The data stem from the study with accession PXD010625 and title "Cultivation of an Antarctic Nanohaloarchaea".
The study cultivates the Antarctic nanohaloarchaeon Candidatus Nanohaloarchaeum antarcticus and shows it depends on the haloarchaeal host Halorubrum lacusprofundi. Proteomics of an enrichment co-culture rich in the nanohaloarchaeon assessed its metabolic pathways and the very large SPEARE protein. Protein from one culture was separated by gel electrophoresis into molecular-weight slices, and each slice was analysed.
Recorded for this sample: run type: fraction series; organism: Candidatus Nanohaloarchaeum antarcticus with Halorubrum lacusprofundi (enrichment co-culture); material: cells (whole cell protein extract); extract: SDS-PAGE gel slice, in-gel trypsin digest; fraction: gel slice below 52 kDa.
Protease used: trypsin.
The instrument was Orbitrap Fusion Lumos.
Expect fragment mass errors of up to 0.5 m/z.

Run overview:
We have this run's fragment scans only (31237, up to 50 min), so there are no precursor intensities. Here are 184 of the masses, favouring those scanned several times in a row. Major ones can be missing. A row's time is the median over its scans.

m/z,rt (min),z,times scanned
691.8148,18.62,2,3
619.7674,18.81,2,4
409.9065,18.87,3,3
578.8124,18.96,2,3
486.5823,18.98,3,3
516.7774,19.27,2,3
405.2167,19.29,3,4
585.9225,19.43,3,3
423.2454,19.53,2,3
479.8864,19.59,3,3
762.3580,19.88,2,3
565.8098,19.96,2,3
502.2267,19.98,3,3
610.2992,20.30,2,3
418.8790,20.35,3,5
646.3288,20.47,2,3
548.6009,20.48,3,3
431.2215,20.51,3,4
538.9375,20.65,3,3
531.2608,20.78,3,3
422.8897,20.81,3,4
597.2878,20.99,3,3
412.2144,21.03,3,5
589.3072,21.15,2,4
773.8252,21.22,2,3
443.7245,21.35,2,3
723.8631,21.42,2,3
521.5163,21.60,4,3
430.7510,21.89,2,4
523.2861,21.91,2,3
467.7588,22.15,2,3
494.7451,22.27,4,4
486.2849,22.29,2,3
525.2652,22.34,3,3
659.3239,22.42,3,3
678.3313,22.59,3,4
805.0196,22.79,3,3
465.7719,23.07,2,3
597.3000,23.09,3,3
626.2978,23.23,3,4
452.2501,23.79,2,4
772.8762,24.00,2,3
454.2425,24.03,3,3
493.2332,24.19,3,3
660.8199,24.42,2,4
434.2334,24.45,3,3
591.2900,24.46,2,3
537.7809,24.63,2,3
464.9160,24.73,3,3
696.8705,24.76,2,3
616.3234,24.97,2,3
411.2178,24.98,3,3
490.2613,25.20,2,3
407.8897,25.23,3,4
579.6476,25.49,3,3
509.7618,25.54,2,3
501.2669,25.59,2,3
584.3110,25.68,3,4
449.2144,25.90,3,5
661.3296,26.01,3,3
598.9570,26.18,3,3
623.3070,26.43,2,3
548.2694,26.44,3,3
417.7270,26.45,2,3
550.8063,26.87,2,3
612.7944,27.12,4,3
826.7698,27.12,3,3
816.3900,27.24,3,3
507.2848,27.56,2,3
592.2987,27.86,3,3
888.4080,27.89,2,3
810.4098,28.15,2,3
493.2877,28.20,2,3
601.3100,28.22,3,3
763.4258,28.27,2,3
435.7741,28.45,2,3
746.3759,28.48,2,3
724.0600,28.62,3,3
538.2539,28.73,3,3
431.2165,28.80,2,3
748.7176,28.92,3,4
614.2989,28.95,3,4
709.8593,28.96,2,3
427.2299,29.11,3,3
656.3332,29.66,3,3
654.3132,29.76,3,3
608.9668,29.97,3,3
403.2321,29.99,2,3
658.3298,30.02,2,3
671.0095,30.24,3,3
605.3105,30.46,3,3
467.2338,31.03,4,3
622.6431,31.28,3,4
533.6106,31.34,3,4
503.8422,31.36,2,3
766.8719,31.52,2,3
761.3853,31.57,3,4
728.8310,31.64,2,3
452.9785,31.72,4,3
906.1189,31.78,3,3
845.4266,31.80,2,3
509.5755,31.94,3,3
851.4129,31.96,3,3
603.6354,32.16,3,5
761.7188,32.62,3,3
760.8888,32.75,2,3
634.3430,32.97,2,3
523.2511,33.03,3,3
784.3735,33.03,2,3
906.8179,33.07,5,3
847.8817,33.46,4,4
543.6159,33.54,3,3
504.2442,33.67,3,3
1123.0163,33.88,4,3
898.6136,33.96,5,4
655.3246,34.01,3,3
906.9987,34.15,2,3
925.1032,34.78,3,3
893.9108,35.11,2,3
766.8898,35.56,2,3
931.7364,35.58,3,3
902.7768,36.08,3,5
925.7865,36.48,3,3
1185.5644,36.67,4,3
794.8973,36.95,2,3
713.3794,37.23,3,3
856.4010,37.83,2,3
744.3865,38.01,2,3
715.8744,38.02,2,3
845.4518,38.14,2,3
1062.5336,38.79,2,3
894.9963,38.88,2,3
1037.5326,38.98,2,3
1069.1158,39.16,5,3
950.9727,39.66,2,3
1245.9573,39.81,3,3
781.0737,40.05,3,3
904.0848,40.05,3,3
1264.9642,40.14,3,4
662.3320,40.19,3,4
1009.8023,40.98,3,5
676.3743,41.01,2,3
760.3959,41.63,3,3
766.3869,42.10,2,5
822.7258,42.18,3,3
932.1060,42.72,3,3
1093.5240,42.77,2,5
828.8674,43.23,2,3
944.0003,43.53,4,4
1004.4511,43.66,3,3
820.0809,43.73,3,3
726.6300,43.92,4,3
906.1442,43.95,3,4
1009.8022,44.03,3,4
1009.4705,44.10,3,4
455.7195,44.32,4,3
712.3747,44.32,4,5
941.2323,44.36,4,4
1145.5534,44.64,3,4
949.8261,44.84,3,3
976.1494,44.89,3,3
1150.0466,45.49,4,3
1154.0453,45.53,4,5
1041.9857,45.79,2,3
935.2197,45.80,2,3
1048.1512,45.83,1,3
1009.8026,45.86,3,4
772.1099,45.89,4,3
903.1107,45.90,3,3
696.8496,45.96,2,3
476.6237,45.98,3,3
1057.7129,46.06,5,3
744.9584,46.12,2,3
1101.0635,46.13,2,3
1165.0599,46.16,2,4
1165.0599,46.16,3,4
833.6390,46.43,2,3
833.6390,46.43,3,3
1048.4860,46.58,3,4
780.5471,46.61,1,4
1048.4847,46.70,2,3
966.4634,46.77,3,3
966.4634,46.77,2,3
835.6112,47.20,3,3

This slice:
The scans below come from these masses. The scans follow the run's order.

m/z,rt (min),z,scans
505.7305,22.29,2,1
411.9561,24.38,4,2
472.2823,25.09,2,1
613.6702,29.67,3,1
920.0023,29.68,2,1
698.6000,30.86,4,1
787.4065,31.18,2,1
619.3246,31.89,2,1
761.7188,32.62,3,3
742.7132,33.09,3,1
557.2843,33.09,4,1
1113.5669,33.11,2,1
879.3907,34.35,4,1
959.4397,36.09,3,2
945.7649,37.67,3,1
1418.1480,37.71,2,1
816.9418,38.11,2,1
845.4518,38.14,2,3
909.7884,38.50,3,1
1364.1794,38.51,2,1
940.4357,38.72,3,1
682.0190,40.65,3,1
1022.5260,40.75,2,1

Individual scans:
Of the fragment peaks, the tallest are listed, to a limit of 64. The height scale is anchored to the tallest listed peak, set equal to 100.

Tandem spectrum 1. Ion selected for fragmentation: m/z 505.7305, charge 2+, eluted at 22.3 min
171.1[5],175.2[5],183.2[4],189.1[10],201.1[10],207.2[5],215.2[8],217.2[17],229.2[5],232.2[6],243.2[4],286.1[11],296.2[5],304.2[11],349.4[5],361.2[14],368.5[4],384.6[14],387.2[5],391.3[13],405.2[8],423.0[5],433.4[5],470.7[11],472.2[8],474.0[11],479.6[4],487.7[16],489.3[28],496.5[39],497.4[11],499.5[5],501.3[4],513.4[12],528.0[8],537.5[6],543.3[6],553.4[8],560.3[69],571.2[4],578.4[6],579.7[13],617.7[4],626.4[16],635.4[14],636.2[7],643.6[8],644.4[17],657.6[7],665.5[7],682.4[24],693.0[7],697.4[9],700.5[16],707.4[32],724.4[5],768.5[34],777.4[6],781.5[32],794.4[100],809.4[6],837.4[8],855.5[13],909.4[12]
Rank 1: TDSFAQEGR
P(correct): 0.99
Matched peaks: 175.2 y1, 232.2 y2, 361.2 y3, 489.3 y4, 560.3 y5, 707.4 y6, 794.4 y7, 909.4 y8, 217.2 b2, 304.2 b3, 215.2 y2-NH3, 472.2 y4-NH3, 543.3 y5-NH3, 777.4 y7-NH3, 286.1 b3-H2O, 433.4 b4-H2O, 189.1 a2, 496.5 parent-H2O(2+)

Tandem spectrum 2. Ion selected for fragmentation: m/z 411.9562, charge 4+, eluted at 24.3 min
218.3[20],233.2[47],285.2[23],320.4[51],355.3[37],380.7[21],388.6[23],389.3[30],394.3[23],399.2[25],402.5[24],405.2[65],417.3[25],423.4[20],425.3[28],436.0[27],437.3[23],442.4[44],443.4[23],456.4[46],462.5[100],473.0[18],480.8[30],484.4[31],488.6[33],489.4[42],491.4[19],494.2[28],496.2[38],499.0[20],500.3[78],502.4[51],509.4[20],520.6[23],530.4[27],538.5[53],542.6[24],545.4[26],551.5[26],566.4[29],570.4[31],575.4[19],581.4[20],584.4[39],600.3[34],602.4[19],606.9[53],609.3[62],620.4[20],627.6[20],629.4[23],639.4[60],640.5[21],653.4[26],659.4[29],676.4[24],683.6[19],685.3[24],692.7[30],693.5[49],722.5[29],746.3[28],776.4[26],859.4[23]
Rank 1: FLGDHDAIHHFHAK
P(correct): 0.99
Matched peaks: 218.3 y2, 355.3 y3, 502.4 y4, 639.4 y5, 320.4 y5(2+), 776.4 y6, 480.8 y8(2+), 538.5 y9(2+), 606.9 y10(2+), 692.7 y12(2+), 462.5 y12(3+), 570.4 b5, 685.3 b6, 233.2 a2, 500.3 y13(3+) or b13(3+), 640.5 y5+i

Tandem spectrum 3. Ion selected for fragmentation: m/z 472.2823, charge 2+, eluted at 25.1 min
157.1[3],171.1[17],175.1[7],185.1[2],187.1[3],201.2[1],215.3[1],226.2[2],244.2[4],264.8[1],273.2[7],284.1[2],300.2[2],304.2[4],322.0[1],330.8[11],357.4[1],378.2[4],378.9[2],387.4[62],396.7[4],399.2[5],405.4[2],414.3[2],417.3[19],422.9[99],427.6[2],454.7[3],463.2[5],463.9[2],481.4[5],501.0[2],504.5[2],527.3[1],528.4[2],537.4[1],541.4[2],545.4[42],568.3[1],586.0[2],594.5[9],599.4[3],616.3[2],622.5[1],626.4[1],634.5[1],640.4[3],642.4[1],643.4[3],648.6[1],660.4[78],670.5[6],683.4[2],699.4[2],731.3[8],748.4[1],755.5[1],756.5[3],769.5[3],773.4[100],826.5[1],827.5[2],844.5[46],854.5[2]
Rank 1: VALDKLER
P(correct): 0.99
Matched peaks: 175.1 y1, 304.2 y2, 417.3 y3, 545.4 y4, 273.2 y4(2+), 660.4 y5, 330.8 y5(2+), 773.4 y6, 387.4 y6(2+), 844.5 y7, 422.9 y7(2+), 171.1 b2, 284.1 b3, 640.4 b6, 769.5 b7, 157.1 y1-H2O, 528.4 y4-NH3, 643.4 y5-NH3, 756.5 y6-NH3, 827.5 y7-NH3

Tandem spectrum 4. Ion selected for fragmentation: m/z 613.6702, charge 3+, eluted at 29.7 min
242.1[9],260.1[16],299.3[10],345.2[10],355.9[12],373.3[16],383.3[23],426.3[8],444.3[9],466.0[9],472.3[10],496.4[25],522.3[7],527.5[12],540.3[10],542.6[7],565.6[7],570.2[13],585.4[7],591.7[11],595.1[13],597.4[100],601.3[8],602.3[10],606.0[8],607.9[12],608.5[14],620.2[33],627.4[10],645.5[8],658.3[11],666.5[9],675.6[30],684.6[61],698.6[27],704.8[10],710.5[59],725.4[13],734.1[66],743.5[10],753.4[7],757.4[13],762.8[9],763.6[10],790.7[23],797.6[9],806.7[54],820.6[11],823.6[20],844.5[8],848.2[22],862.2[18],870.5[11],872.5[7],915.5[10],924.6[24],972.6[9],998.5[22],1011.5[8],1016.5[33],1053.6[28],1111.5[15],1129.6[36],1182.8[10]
Rank 1: GSDLVEGKETLITLHAR
P(correct): 0.99
Matched peaks: 383.3 y3, 496.4 y4, 597.4 y5, 299.3 y5(2+), 710.5 y6, 355.9 y6(2+), 823.6 y7, 924.6 y8, 1053.6 y9, 591.7 y10(2+), 620.2 y11(2+), 684.6 y12(2+), 734.1 y13(2+), 790.7 y14(2+), 848.2 y15(2+), 260.1 b3, 373.3 b4, 472.3 b5, 601.3 b6, 658.3 b7, 915.5 b9, 1016.5 b10, 1129.6 b11, 797.6 b15(2+), 675.6 y12-H2O(2+), 242.1 b3-H2O, 998.5 b10-H2O, 345.2 a4, 444.3 a5, 527.5 y9(2+) or y14(3+), 607.9 parent-H2O(3+)

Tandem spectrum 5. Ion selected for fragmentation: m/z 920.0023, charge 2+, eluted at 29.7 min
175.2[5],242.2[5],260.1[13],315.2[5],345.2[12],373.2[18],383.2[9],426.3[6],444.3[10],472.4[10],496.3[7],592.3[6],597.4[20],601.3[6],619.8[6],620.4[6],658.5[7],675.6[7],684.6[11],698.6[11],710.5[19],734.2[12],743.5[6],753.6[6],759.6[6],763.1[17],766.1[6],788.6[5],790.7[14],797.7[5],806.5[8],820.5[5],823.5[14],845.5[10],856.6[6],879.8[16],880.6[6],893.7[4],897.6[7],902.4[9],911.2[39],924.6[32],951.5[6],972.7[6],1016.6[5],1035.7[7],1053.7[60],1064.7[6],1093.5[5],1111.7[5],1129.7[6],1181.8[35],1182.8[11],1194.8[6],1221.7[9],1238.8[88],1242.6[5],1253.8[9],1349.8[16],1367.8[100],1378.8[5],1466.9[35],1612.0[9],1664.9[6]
Same neutral mass as scan 4, at another charge and at about the same time. Shared peaks include that scan's y5, y6, y7, y8, y9, y12(2+), y13(2+) and y14(2+).
Rank 1: GSDLVEGKETLITLHAR
P(correct): 0.99
Matched peaks: 175.2 y1, 383.2 y3, 496.3 y4, 597.4 y5, 710.5 y6, 823.5 y7, 924.6 y8, 1053.7 y9, 1181.8 y10, 1238.8 y11, 1367.8 y12, 684.6 y12(2+), 1466.9 y13, 734.2 y13(2+), 790.7 y14(2+), 260.1 b3, 373.2 b4, 472.4 b5, 601.3 b6, 658.5 b7, 1016.6 b10, 1129.7 b11, 1242.6 b12, 797.7 b15(2+), 1664.9 b16, 806.5 y7-NH3, 1035.7 y9-H2O, 1221.7 y11-NH3, 1349.8 y12-H2O, 675.6 y12-H2O(2+), 242.2 b3-H2O, 1111.7 b11-H2O, 345.2 a4, 444.3 a5, 911.2 parent-H2O(2+), 1182.8 y10+i

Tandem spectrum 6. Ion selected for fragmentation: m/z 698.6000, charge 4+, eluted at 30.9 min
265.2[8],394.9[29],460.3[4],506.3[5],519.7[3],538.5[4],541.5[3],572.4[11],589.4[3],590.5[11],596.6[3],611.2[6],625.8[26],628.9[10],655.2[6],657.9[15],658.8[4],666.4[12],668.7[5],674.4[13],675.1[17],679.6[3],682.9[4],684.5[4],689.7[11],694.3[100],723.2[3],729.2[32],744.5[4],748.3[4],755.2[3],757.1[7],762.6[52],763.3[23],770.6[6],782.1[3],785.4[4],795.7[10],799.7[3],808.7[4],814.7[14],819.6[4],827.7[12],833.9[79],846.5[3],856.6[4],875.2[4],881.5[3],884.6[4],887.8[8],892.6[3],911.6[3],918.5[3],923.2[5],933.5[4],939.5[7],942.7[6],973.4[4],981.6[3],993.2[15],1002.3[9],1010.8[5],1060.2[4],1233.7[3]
Rank 1: EYGGVTYHDVLPLRDTADLGERGTR isolated at M+1
P(correct): 0.99
Matched peaks: 675.1 y6, 394.9 y7(2+), 590.5 y16(3+), 942.7 y17(2+), 628.9 y17(3+), 729.2 y19(3+), 762.6 y20(3+), 795.7 y21(3+), 833.9 y23(3+), 506.3 b5, 666.4 b12(2+), 993.2 b18-H2O(2+), 265.2 a2, 1002.3 b18(2+) or y18-H2O(2+), 694.3 parent-H2O(4+)

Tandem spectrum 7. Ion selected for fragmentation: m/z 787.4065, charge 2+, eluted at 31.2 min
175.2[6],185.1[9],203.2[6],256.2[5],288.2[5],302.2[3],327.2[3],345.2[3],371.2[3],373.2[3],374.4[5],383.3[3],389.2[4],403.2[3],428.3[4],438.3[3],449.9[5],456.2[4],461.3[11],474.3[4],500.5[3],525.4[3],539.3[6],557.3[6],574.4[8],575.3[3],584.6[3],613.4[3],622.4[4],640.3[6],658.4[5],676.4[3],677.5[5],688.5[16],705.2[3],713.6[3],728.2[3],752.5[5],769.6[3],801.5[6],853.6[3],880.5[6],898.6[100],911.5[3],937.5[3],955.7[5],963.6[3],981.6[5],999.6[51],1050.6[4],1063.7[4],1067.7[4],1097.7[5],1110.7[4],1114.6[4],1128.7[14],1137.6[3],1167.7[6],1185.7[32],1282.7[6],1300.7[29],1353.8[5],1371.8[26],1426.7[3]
Rank 1: TTADGETPINLSGGLK
P(correct): 0.99
Matched peaks: 374.4 y4, 461.3 y5, 574.4 y6, 688.5 y7, 801.5 y8, 898.6 y9, 449.9 y9(2+), 999.6 y10, 500.5 y10(2+), 1128.7 y11, 1185.7 y12, 1300.7 y13, 1371.8 y14, 203.2 b2, 389.2 b4, 575.3 b6, 676.4 b7, 880.5 y9-H2O, 981.6 y10-H2O, 1110.7 y11-H2O, 1167.7 y12-H2O, 1282.7 y13-H2O, 1353.8 y14-H2O, 185.1 b2-H2O, 256.2 b3-H2O, 371.2 b4-H2O, 428.3 b5-H2O, 658.4 b7-H2O, 175.2 a2

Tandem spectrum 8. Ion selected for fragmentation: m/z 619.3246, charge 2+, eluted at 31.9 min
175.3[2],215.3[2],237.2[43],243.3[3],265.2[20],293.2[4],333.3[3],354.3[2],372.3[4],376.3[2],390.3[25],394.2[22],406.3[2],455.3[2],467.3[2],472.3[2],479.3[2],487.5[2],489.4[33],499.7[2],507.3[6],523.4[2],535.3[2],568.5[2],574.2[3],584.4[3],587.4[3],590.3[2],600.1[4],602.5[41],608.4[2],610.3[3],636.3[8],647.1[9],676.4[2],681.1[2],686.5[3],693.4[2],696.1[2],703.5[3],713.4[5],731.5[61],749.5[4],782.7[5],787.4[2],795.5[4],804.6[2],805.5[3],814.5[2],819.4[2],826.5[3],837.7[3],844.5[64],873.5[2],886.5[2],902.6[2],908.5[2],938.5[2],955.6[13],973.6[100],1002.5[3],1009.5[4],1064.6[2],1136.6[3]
Rank 1: TYELEIVGTGR
P(correct): 0.99
Matched peaks: 175.3 y1, 333.3 y3, 390.3 y4, 489.4 y5, 602.5 y6, 731.5 y7, 844.5 y8, 973.6 y9, 487.5 y9(2+), 1136.6 y10, 265.2 b2, 394.2 b3, 507.3 b4, 636.3 b5, 749.5 b6, 215.3 y2-NH3, 372.3 y4-H2O, 584.4 y6-H2O, 713.4 y7-H2O, 826.5 y8-H2O, 955.6 y9-H2O, 376.3 b3-H2O, 237.2 a2, 479.3 a4, 608.4 a5

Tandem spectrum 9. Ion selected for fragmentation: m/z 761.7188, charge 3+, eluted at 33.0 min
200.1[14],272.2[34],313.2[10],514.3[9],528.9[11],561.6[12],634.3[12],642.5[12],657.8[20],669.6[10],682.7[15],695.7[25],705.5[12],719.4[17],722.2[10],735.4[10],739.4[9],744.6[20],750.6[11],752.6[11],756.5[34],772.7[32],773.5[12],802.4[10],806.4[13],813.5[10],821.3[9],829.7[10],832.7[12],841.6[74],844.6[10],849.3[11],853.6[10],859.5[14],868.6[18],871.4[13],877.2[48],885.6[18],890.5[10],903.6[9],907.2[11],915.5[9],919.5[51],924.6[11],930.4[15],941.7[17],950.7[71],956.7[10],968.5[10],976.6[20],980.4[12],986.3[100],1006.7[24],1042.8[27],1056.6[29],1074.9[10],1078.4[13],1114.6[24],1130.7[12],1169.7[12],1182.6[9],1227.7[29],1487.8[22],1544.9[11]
Rank 1: GAALAFAH(+57.02)GFNIHYNQIEPR
P(correct): 0.70
Matched peaks: 272.2 y2, 514.3 y4, 756.5 y6, 919.5 y7, 1056.6 y8, 528.9 y8(2+), 1169.7 y9, 1487.8 y12, 744.6 y12(2+), 841.6 y13(2+), 561.6 y13(3+), 877.2 y14(2+), 950.7 y15(2+), 986.3 y16(2+), 657.8 y16(3+), 1042.8 y17(2+), 695.7 y17(3+), 1078.4 y18(2+), 719.4 y18(3+), 200.1 b3, 313.2 b4, 853.6 b9, 1114.6 b11, 1227.7 b12, 821.3 b15(2+), 885.6 b16(2+), 1006.7 b18(2+), 739.4 y6-NH3, 735.4 y12-H2O(2+), 832.7 y13-H2O(2+), 642.5 y5 or y10(2+)

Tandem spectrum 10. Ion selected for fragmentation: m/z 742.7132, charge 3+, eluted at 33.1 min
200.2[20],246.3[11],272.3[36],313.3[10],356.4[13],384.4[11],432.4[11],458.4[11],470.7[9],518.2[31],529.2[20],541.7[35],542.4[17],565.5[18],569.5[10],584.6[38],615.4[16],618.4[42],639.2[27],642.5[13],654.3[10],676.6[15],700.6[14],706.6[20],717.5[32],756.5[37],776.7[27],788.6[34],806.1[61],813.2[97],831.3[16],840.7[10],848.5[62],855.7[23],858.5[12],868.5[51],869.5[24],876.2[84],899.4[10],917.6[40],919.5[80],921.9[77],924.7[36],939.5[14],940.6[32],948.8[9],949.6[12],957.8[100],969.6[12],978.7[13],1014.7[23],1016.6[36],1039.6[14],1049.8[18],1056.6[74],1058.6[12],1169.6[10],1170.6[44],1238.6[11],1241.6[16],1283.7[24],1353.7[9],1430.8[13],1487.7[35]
Rank 1: GAALAFAHGFNIHYNQIEPR
P(correct): 0.99
Matched peaks: 272.3 y2, 756.5 y6, 919.5 y7, 1056.6 y8, 1169.6 y9, 1283.7 y10, 1430.8 y11, 1487.7 y12, 813.2 y13(2+), 542.4 y13(3+), 848.5 y14(2+), 921.9 y15(2+), 615.4 y15(3+), 957.8 y16(2+), 676.6 y17(3+), 1049.8 y18(2+), 200.2 b3, 313.3 b4, 384.4 b5, 1170.6 b12, 654.3 b13(2+), 642.5 y5 or y10(2+), 1039.6 b11-H2O or y8-NH3

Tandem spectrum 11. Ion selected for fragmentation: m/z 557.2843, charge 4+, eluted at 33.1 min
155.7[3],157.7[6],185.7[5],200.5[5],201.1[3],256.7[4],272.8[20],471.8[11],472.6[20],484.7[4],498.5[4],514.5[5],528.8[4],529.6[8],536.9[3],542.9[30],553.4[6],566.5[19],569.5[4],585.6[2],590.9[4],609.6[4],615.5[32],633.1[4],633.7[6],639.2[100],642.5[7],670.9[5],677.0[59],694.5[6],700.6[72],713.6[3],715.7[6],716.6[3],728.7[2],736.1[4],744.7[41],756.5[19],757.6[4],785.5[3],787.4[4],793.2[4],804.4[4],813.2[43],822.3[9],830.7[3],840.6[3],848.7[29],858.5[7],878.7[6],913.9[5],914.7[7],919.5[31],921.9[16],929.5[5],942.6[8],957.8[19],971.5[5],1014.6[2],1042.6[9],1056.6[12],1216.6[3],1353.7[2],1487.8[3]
The same neutral mass as scan 10, in a different charge state and at about the same time. The peaks in common include that scan's y6, y7, y8, y12, y13(2+), y14(2+), y15(2+) and y16(2+).
Rank 1: GAALAFAHGFNIHYNQIEPR
P(correct): 0.99
Matched peaks: 514.5 y4, 756.5 y6, 919.5 y7, 1056.6 y8, 1487.8 y12, 744.7 y12(2+), 813.2 y13(2+), 848.7 y14(2+), 921.9 y15(2+), 957.8 y16(2+), 472.6 b10(2+), 529.6 b11(2+), 793.2 b15(2+), 757.6 y6+i

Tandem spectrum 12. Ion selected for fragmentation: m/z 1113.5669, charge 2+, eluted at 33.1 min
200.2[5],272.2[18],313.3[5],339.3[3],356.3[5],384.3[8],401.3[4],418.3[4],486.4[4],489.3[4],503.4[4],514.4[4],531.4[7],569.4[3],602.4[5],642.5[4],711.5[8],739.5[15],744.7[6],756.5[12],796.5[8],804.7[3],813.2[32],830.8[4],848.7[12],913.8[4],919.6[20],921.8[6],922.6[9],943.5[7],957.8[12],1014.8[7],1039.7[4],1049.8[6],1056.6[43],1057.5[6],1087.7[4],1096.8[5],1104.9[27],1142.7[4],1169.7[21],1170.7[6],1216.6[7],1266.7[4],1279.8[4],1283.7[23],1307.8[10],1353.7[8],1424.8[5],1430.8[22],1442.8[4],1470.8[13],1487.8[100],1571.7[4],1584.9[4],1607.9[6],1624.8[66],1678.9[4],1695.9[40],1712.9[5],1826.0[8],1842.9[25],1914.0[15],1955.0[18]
The same neutral mass as scan 10, in a different charge state and at about the same time. The peaks in common include scan 10's y9, y10, y11, y12, y13(2+), y14(2+), y16(2+) and y18(2+).
Rank 1: GAALAFAHGFNIHYNQIEPR
P(correct): 0.99
Matched peaks: 272.2 y2, 401.3 y3, 514.4 y4, 756.5 y6, 919.6 y7, 1056.6 y8, 1169.7 y9, 1283.7 y10, 1430.8 y11, 1487.8 y12, 1624.8 y13, 813.2 y13(2+), 1695.9 y14, 848.7 y14(2+), 1842.9 y15, 1914.0 y16, 957.8 y16(2+), 1049.8 y18(2+), 200.2 b3, 313.3 b4, 531.4 b6, 602.4 b7, 739.5 b8, 796.5 b9, 943.5 b10, 1057.5 b11, 1170.7 b12, 1307.8 b13, 1470.8 b14, 1584.9 b15, 1712.9 b16, 1826.0 b17, 1955.0 b18, 1266.7 y10-NH3, 1607.9 y13-NH3, 1678.9 y14-NH3, 356.3 a5, 503.4 a6, 711.5 a8, 1142.7 a12, 1279.8 a13, 1442.8 a14, 1104.9 parent-H2O(2+)

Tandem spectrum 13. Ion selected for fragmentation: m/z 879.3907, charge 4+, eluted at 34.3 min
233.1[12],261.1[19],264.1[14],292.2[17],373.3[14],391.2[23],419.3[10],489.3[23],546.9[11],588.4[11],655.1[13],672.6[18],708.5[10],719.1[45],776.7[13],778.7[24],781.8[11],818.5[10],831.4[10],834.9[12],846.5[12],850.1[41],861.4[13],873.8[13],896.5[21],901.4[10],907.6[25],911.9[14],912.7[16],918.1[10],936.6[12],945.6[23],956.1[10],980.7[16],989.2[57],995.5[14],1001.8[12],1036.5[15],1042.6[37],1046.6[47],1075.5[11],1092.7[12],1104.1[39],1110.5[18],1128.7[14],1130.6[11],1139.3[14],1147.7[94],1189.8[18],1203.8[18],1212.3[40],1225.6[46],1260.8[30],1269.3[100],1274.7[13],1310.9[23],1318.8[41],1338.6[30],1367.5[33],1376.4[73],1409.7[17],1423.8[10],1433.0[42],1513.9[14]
Rank 1: QYVPYIDVNESDDYDFDKTDRVEAAEMMR
P(correct): 0.99
Matched peaks: 708.5 y6, 719.1 y12(2+), 776.7 y13(2+), 850.1 y14(2+), 907.6 y15(2+), 989.2 y16(2+), 1046.6 y17(2+), 1147.7 y19(2+), 1269.3 y21(2+), 846.5 y21(3+), 1318.8 y22(2+), 1376.4 y23(2+), 1433.0 y24(2+), 1042.6 y26(3+), 292.2 b2, 391.2 b3, 373.3 b3-H2O, 861.4 b7-H2O, 264.1 a2, 419.3 y3-H2O or y7(2+), 546.9 y9(2+) or b9(2+), 655.1 y11(2+) or b11(2+), 936.6 y8 or b23(3+), 1092.7 y9 or b9, 1104.1 y18(2+) or b18(2+), 1212.3 y20(2+) or b20(2+), 1423.8 b12 or y24-H2O(2+)

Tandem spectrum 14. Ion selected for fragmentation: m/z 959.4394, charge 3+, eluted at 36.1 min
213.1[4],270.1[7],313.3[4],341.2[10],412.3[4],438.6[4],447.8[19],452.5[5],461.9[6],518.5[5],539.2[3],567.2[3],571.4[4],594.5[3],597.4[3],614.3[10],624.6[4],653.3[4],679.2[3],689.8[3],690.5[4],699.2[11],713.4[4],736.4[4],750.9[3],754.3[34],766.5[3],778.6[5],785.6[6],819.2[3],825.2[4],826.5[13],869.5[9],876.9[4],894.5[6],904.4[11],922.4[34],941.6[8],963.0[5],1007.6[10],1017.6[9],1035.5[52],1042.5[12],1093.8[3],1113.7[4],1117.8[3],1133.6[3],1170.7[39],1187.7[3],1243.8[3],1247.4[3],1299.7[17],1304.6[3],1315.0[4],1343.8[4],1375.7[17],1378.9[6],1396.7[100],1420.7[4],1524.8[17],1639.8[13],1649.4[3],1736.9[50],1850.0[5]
Rank 1: HGVDEDM(+57.02)SVIPDGAPEGATDLVREFY
P(correct): 0.60
Matched peaks: 614.3 y4, 713.4 y5, 826.5 y6, 941.6 y7, 1042.5 y8, 1113.7 y9, 1170.7 y10, 1299.7 y11, 1396.7 y12, 699.2 y12(2+), 1524.8 y14, 1639.8 y15, 1736.9 y16, 1850.0 y17, 653.3 b6, 597.4 y4-NH3, 754.3 y14-H2O(2+) or y14-NH3(2+)

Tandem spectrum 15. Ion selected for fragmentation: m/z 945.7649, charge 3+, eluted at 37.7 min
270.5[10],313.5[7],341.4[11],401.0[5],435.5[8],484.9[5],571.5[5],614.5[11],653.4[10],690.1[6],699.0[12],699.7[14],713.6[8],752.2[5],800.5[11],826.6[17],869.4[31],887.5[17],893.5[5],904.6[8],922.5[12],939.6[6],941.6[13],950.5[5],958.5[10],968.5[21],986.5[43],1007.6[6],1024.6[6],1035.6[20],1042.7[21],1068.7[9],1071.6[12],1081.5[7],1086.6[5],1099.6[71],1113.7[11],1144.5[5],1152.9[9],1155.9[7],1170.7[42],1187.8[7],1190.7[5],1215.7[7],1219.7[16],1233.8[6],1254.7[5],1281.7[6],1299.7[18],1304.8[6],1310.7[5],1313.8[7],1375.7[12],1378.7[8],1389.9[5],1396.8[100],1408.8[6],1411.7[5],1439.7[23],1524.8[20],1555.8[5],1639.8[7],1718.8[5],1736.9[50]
Rank 1: HGVDEDM(+15.99)SVIPDGAPEGATDLVREFY
P(correct): 0.99
Matched peaks: 614.5 y4, 713.6 y5, 826.6 y6, 941.6 y7, 1042.7 y8, 1113.7 y9, 1170.7 y10, 1299.7 y11, 1396.8 y12, 699.0 y12(2+), 1524.8 y14, 1639.8 y15, 1736.9 y16, 653.4 b6, 800.5 b7, 401.0 b7(2+), 887.5 b8, 986.5 b9, 1099.6 b10, 1439.7 b14, 1024.6 y8-H2O, 1281.7 y11-H2O, 1378.7 y12-H2O, 968.5 b9-H2O, 1081.5 b10-H2O, 958.5 a9, 1071.6 a10

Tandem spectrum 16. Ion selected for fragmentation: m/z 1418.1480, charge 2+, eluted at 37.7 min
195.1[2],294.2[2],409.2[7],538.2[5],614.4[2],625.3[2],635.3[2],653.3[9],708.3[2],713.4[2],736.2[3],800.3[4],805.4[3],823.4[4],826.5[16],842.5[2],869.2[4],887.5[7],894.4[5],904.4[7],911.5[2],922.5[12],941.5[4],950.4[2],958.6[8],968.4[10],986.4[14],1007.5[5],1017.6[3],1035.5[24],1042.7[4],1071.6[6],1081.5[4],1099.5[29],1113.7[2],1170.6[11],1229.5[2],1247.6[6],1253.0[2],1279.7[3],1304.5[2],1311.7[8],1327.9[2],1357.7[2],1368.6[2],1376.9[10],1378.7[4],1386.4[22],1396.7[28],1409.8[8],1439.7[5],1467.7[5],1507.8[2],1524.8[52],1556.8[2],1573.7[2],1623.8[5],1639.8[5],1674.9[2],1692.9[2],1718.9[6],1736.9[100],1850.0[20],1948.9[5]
Same neutral mass as scan 15, at another charge and at about the same time. The peaks in common include that scan's y7, y8, y9, y10, y12, y14, y15 and y16.
Rank 1: HGVDEDM(+15.99)SVIPDGAPEGATDLVREFY
P(correct): 0.99
Matched peaks: 614.4 y4, 713.4 y5, 826.5 y6, 941.5 y7, 1042.7 y8, 1113.7 y9, 1170.6 y10, 1396.7 y12, 1467.7 y13, 1524.8 y14, 1639.8 y15, 1736.9 y16, 1850.0 y17, 1948.9 y18, 195.1 b2, 294.2 b3, 409.2 b4, 538.2 b5, 653.3 b6, 800.3 b7, 887.5 b8, 986.4 b9, 1099.5 b10, 1311.7 b12, 1368.6 b13, 1439.7 b14, 1378.7 y12-H2O, 1507.8 y14-NH3, 1718.9 y16-H2O, 635.3 b6-H2O, 968.4 b9-H2O, 1081.5 b10-H2O, 625.3 a6, 1071.6 a10

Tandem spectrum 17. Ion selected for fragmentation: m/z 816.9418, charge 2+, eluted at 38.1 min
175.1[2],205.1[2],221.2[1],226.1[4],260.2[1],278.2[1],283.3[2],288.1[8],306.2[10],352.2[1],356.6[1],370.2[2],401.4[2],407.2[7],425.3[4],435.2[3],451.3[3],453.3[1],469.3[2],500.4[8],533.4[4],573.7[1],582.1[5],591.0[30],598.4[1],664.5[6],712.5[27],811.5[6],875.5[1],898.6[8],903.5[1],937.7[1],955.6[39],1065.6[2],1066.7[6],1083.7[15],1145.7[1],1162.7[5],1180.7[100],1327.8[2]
Rank 1: FGTFPQGSVPDVLLR
P(correct): 0.99
Matched peaks: 175.1 y1, 401.4 y3, 500.4 y4, 712.5 y6, 811.5 y7, 898.6 y8, 955.6 y9, 1083.7 y10, 1180.7 y11, 591.0 y11(2+), 664.5 y12(2+), 306.2 b3, 453.3 b4, 1065.6 y10-H2O, 1066.7 y10-NH3, 533.4 y10-H2O(2+), 1162.7 y11-H2O, 582.1 y11-H2O(2+), 435.2 b4-H2O, 903.5 b9-H2O, 278.2 a3, 425.3 a4, 288.1 b3-H2O or y2

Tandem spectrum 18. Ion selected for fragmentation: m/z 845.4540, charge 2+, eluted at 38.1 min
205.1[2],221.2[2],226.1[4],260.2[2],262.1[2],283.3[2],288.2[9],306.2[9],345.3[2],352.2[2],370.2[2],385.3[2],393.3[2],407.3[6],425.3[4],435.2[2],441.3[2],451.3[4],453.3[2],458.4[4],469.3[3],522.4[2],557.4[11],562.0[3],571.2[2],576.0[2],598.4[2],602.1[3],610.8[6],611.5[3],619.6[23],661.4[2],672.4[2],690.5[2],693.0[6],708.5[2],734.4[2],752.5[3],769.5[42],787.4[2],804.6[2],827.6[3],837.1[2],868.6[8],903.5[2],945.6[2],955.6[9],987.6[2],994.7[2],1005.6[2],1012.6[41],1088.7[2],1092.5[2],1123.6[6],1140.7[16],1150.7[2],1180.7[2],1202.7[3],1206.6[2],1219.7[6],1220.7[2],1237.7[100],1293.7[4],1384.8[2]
Rank 1: no confident match

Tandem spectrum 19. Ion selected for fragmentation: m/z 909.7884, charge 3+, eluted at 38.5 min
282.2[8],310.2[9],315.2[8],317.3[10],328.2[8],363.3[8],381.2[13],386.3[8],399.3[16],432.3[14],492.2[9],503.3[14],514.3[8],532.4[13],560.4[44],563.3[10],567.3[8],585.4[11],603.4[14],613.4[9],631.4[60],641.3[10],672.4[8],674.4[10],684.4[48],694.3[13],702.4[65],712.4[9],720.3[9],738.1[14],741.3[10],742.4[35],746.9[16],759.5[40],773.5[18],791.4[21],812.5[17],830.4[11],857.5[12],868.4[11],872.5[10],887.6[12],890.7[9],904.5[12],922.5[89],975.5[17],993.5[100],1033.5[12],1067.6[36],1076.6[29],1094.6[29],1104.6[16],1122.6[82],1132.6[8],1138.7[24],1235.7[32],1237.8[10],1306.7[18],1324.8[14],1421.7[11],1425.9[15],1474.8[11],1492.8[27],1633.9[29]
Rank 1: YGTPIAVGAYTPTEALEAYQAGADAVK
P(correct): 0.99
Matched peaks: 317.3 y3, 432.3 y4, 503.3 y5, 560.4 y6, 631.4 y7, 922.5 y9, 1122.6 y11, 1235.7 y12, 1306.7 y13, 1633.9 y16, 532.4 b5, 603.4 b6, 702.4 b7, 830.4 b9, 1094.6 b11, 1421.7 b14, 1492.8 b15, 746.9 b15(2+), 613.4 y7-H2O, 904.5 y9-H2O, 514.3 b5-H2O, 585.4 b6-H2O, 684.4 b7-H2O, 812.5 b9-H2O, 1076.6 b11-H2O, 1474.8 b15-H2O, 738.1 b15-H2O(2+), 674.4 a7, 741.3 b8-H2O or y8-H2O, 759.5 y8 or b8, 868.4 y17(2+) or b17(2+), 975.5 b10-H2O or y10-H2O, 993.5 y10 or b10

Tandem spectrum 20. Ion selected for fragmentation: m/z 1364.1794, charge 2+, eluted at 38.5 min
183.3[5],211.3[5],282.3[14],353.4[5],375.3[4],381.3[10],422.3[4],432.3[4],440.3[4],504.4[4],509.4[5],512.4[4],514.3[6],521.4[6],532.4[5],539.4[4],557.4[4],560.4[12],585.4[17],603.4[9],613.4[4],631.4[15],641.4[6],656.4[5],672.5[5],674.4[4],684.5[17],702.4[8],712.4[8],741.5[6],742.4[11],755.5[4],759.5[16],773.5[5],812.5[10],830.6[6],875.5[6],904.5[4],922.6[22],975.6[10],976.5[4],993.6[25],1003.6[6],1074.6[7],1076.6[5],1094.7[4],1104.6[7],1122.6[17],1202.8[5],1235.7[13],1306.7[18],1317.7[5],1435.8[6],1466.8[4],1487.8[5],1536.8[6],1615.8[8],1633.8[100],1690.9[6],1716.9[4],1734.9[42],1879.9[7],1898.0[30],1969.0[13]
Same neutral mass as scan 19, at another charge and at about the same time. Recurring here: that scan's y4, y6, y7, y9, y11, y12, y13 and y16.
Rank 1: YGTPIAVGAYTPTEALEAYQAGADAVK
P(correct): 0.99
Matched peaks: 432.3 y4, 560.4 y6, 631.4 y7, 922.6 y9, 1122.6 y11, 1235.7 y12, 1306.7 y13, 1435.8 y14, 1536.8 y15, 1633.8 y16, 1734.9 y17, 1898.0 y18, 532.4 b5, 603.4 b6, 702.4 b7, 830.6 b9, 1094.7 b11, 613.4 y7-H2O, 904.5 y9-H2O, 1104.6 y11-H2O, 1615.8 y16-H2O, 1879.9 y18-H2O, 514.3 b5-H2O, 585.4 b6-H2O, 684.5 b7-H2O, 812.5 b9-H2O, 1076.6 b11-H2O, 504.4 a5, 674.4 a7, 742.4 y8-NH3 or b8-NH3, 759.5 y8 or b8, 975.6 b10-H2O or y10-H2O, 993.6 y10 or b10, 1969.0 y19 or b19

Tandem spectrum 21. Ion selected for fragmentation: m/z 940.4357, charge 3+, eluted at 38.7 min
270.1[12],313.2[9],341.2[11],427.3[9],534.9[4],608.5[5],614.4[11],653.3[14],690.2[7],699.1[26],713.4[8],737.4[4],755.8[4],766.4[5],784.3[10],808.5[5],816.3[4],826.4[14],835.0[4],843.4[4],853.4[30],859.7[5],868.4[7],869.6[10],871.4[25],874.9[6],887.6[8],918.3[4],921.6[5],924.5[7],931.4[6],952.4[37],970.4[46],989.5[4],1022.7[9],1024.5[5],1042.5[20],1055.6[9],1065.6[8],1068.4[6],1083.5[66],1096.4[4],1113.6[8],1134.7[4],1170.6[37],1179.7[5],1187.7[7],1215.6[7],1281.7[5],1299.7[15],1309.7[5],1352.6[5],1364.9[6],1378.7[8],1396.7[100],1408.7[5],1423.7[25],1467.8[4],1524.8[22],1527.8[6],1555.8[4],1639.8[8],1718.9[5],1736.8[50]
Against scan 15, the neutral mass is about 15.99 Da lighter. The peaks in common include scan 15's y9, y10, y11, y12, y12(2+), y14, y15 and y16. Shifted by that mass: that scan's b7 to 784.3, b8 to 871.4, b9 to 970.4, b10 to 1083.5, b14 to 1423.7.
Rank 1: HGVDEDMSVIPDGAPEGATDLVREFY
P(correct): 0.99
Matched peaks: 614.4 y4, 713.4 y5, 826.4 y6, 1042.5 y8, 1113.6 y9, 1170.6 y10, 1299.7 y11, 1396.7 y12, 699.1 y12(2+), 1467.8 y13, 1524.8 y14, 1639.8 y15, 1736.8 y16, 270.1 b5(2+), 653.3 b6, 784.3 b7, 871.4 b8, 970.4 b9, 1083.5 b10, 1352.6 b13, 1423.7 b14, 808.5 y6-H2O, 924.5 y7-NH3, 1024.5 y8-H2O, 1281.7 y11-H2O, 1378.7 y12-H2O, 1718.9 y16-H2O, 853.4 b8-H2O, 427.3 b8-H2O(2+), 952.4 b9-H2O, 1065.6 b10-H2O, 816.3 b16-H2O(2+), 843.4 a8, 1055.6 a10

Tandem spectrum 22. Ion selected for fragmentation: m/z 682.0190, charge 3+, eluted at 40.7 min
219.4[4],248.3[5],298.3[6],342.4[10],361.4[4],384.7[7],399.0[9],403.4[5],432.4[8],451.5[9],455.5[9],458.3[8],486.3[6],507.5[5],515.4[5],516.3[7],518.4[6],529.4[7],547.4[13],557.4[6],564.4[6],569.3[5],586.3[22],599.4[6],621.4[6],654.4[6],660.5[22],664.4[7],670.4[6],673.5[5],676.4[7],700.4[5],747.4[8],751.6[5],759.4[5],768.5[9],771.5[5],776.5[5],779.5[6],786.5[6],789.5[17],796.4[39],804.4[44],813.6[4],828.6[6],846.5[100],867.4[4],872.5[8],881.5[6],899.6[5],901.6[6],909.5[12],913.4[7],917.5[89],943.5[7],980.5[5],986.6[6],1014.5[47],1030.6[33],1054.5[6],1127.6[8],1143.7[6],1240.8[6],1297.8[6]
Rank 1: FAPEAC(+57.02)AGPLLAGELDALTK
P(correct): 0.99
Matched peaks: 248.3 y2, 361.4 y3, 432.4 y4, 547.4 y5, 660.5 y6, 789.5 y7, 846.5 y8, 917.5 y9, 1030.6 y10, 1143.7 y11, 1240.8 y12, 1297.8 y13, 516.3 b5, 676.4 b6, 747.4 b7, 804.4 b8, 901.6 b9, 451.5 b9(2+), 1014.5 b10, 1127.6 b11, 529.4 y5-H2O, 771.5 y7-H2O, 828.6 y8-H2O, 899.6 y9-H2O, 298.3 b3-H2O

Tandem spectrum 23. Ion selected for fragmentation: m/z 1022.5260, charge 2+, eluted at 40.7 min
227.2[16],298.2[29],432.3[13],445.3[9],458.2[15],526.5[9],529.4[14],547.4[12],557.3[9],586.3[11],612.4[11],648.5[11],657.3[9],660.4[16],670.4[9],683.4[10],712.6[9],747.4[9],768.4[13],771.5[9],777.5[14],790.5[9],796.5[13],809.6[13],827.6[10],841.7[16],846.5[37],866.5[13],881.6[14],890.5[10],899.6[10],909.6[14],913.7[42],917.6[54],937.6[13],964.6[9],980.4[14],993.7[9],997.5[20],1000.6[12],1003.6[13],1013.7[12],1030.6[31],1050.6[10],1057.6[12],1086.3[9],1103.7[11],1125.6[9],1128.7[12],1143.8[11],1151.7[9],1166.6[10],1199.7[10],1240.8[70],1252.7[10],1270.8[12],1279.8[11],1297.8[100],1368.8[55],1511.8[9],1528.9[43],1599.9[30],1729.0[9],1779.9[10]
Same neutral mass as scan 22, at another charge and at about the same time. Recurring here: that scan's y5, y6, y8, y9, y10, y11, y12 and y13.
Rank 1: FAPEAC(+57.02)AGPLLAGELDALTK
P(correct): 0.99
Matched peaks: 432.3 y4, 547.4 y5, 660.4 y6, 846.5 y8, 917.6 y9, 1030.6 y10, 1143.8 y11, 1240.8 y12, 1297.8 y13, 1368.8 y14, 1528.9 y15, 1599.9 y16, 1729.0 y17, 913.7 y18(2+), 445.3 b4, 747.4 b7, 529.4 y5-H2O, 771.5 y7-H2O, 1511.8 y15-NH3, 298.2 b3-H2O, 1013.7 parent-H2O(2+)

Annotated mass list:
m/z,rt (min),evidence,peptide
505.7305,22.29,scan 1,TDSFAQEGR
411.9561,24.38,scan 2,FLGDHDAIHHFHAK
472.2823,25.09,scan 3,VALDKLER
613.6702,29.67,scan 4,GSDLVEGKETLITLHAR
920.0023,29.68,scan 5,GSDLVEGKETLITLHAR
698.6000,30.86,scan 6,EYGGVTYHDVLPLRDTADLGERGTR isolated at M+1
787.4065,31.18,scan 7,TTADGETPINLSGGLK
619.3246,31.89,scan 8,TYELEIVGTGR
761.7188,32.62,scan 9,GAALAFAH(+57.02)GFNIHYNQIEPR (uncertain)
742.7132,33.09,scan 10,GAALAFAHGFNIHYNQIEPR
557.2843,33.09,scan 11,GAALAFAHGFNIHYNQIEPR
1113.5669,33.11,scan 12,GAALAFAHGFNIHYNQIEPR
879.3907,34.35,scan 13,QYVPYIDVNESDDYDFDKTDRVEAAEMMR
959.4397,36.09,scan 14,HGVDEDM(+57.02)SVIPDGAPEGATDLVREFY (uncertain)
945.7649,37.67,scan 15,HGVDEDM(+15.99)SVIPDGAPEGATDLVREFY
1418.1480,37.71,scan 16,HGVDEDM(+15.99)SVIPDGAPEGATDLVREFY
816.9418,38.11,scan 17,FGTFPQGSVPDVLLR
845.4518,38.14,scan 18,unassigned
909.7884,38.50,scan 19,YGTPIAVGAYTPTEALEAYQAGADAVK
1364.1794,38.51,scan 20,YGTPIAVGAYTPTEALEAYQAGADAVK
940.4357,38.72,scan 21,HGVDEDMSVIPDGAPEGATDLVREFY
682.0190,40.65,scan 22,FAPEAC(+57.02)AGPLLAGELDALTK
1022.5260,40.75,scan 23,FAPEAC(+57.02)AGPLLAGELDALTK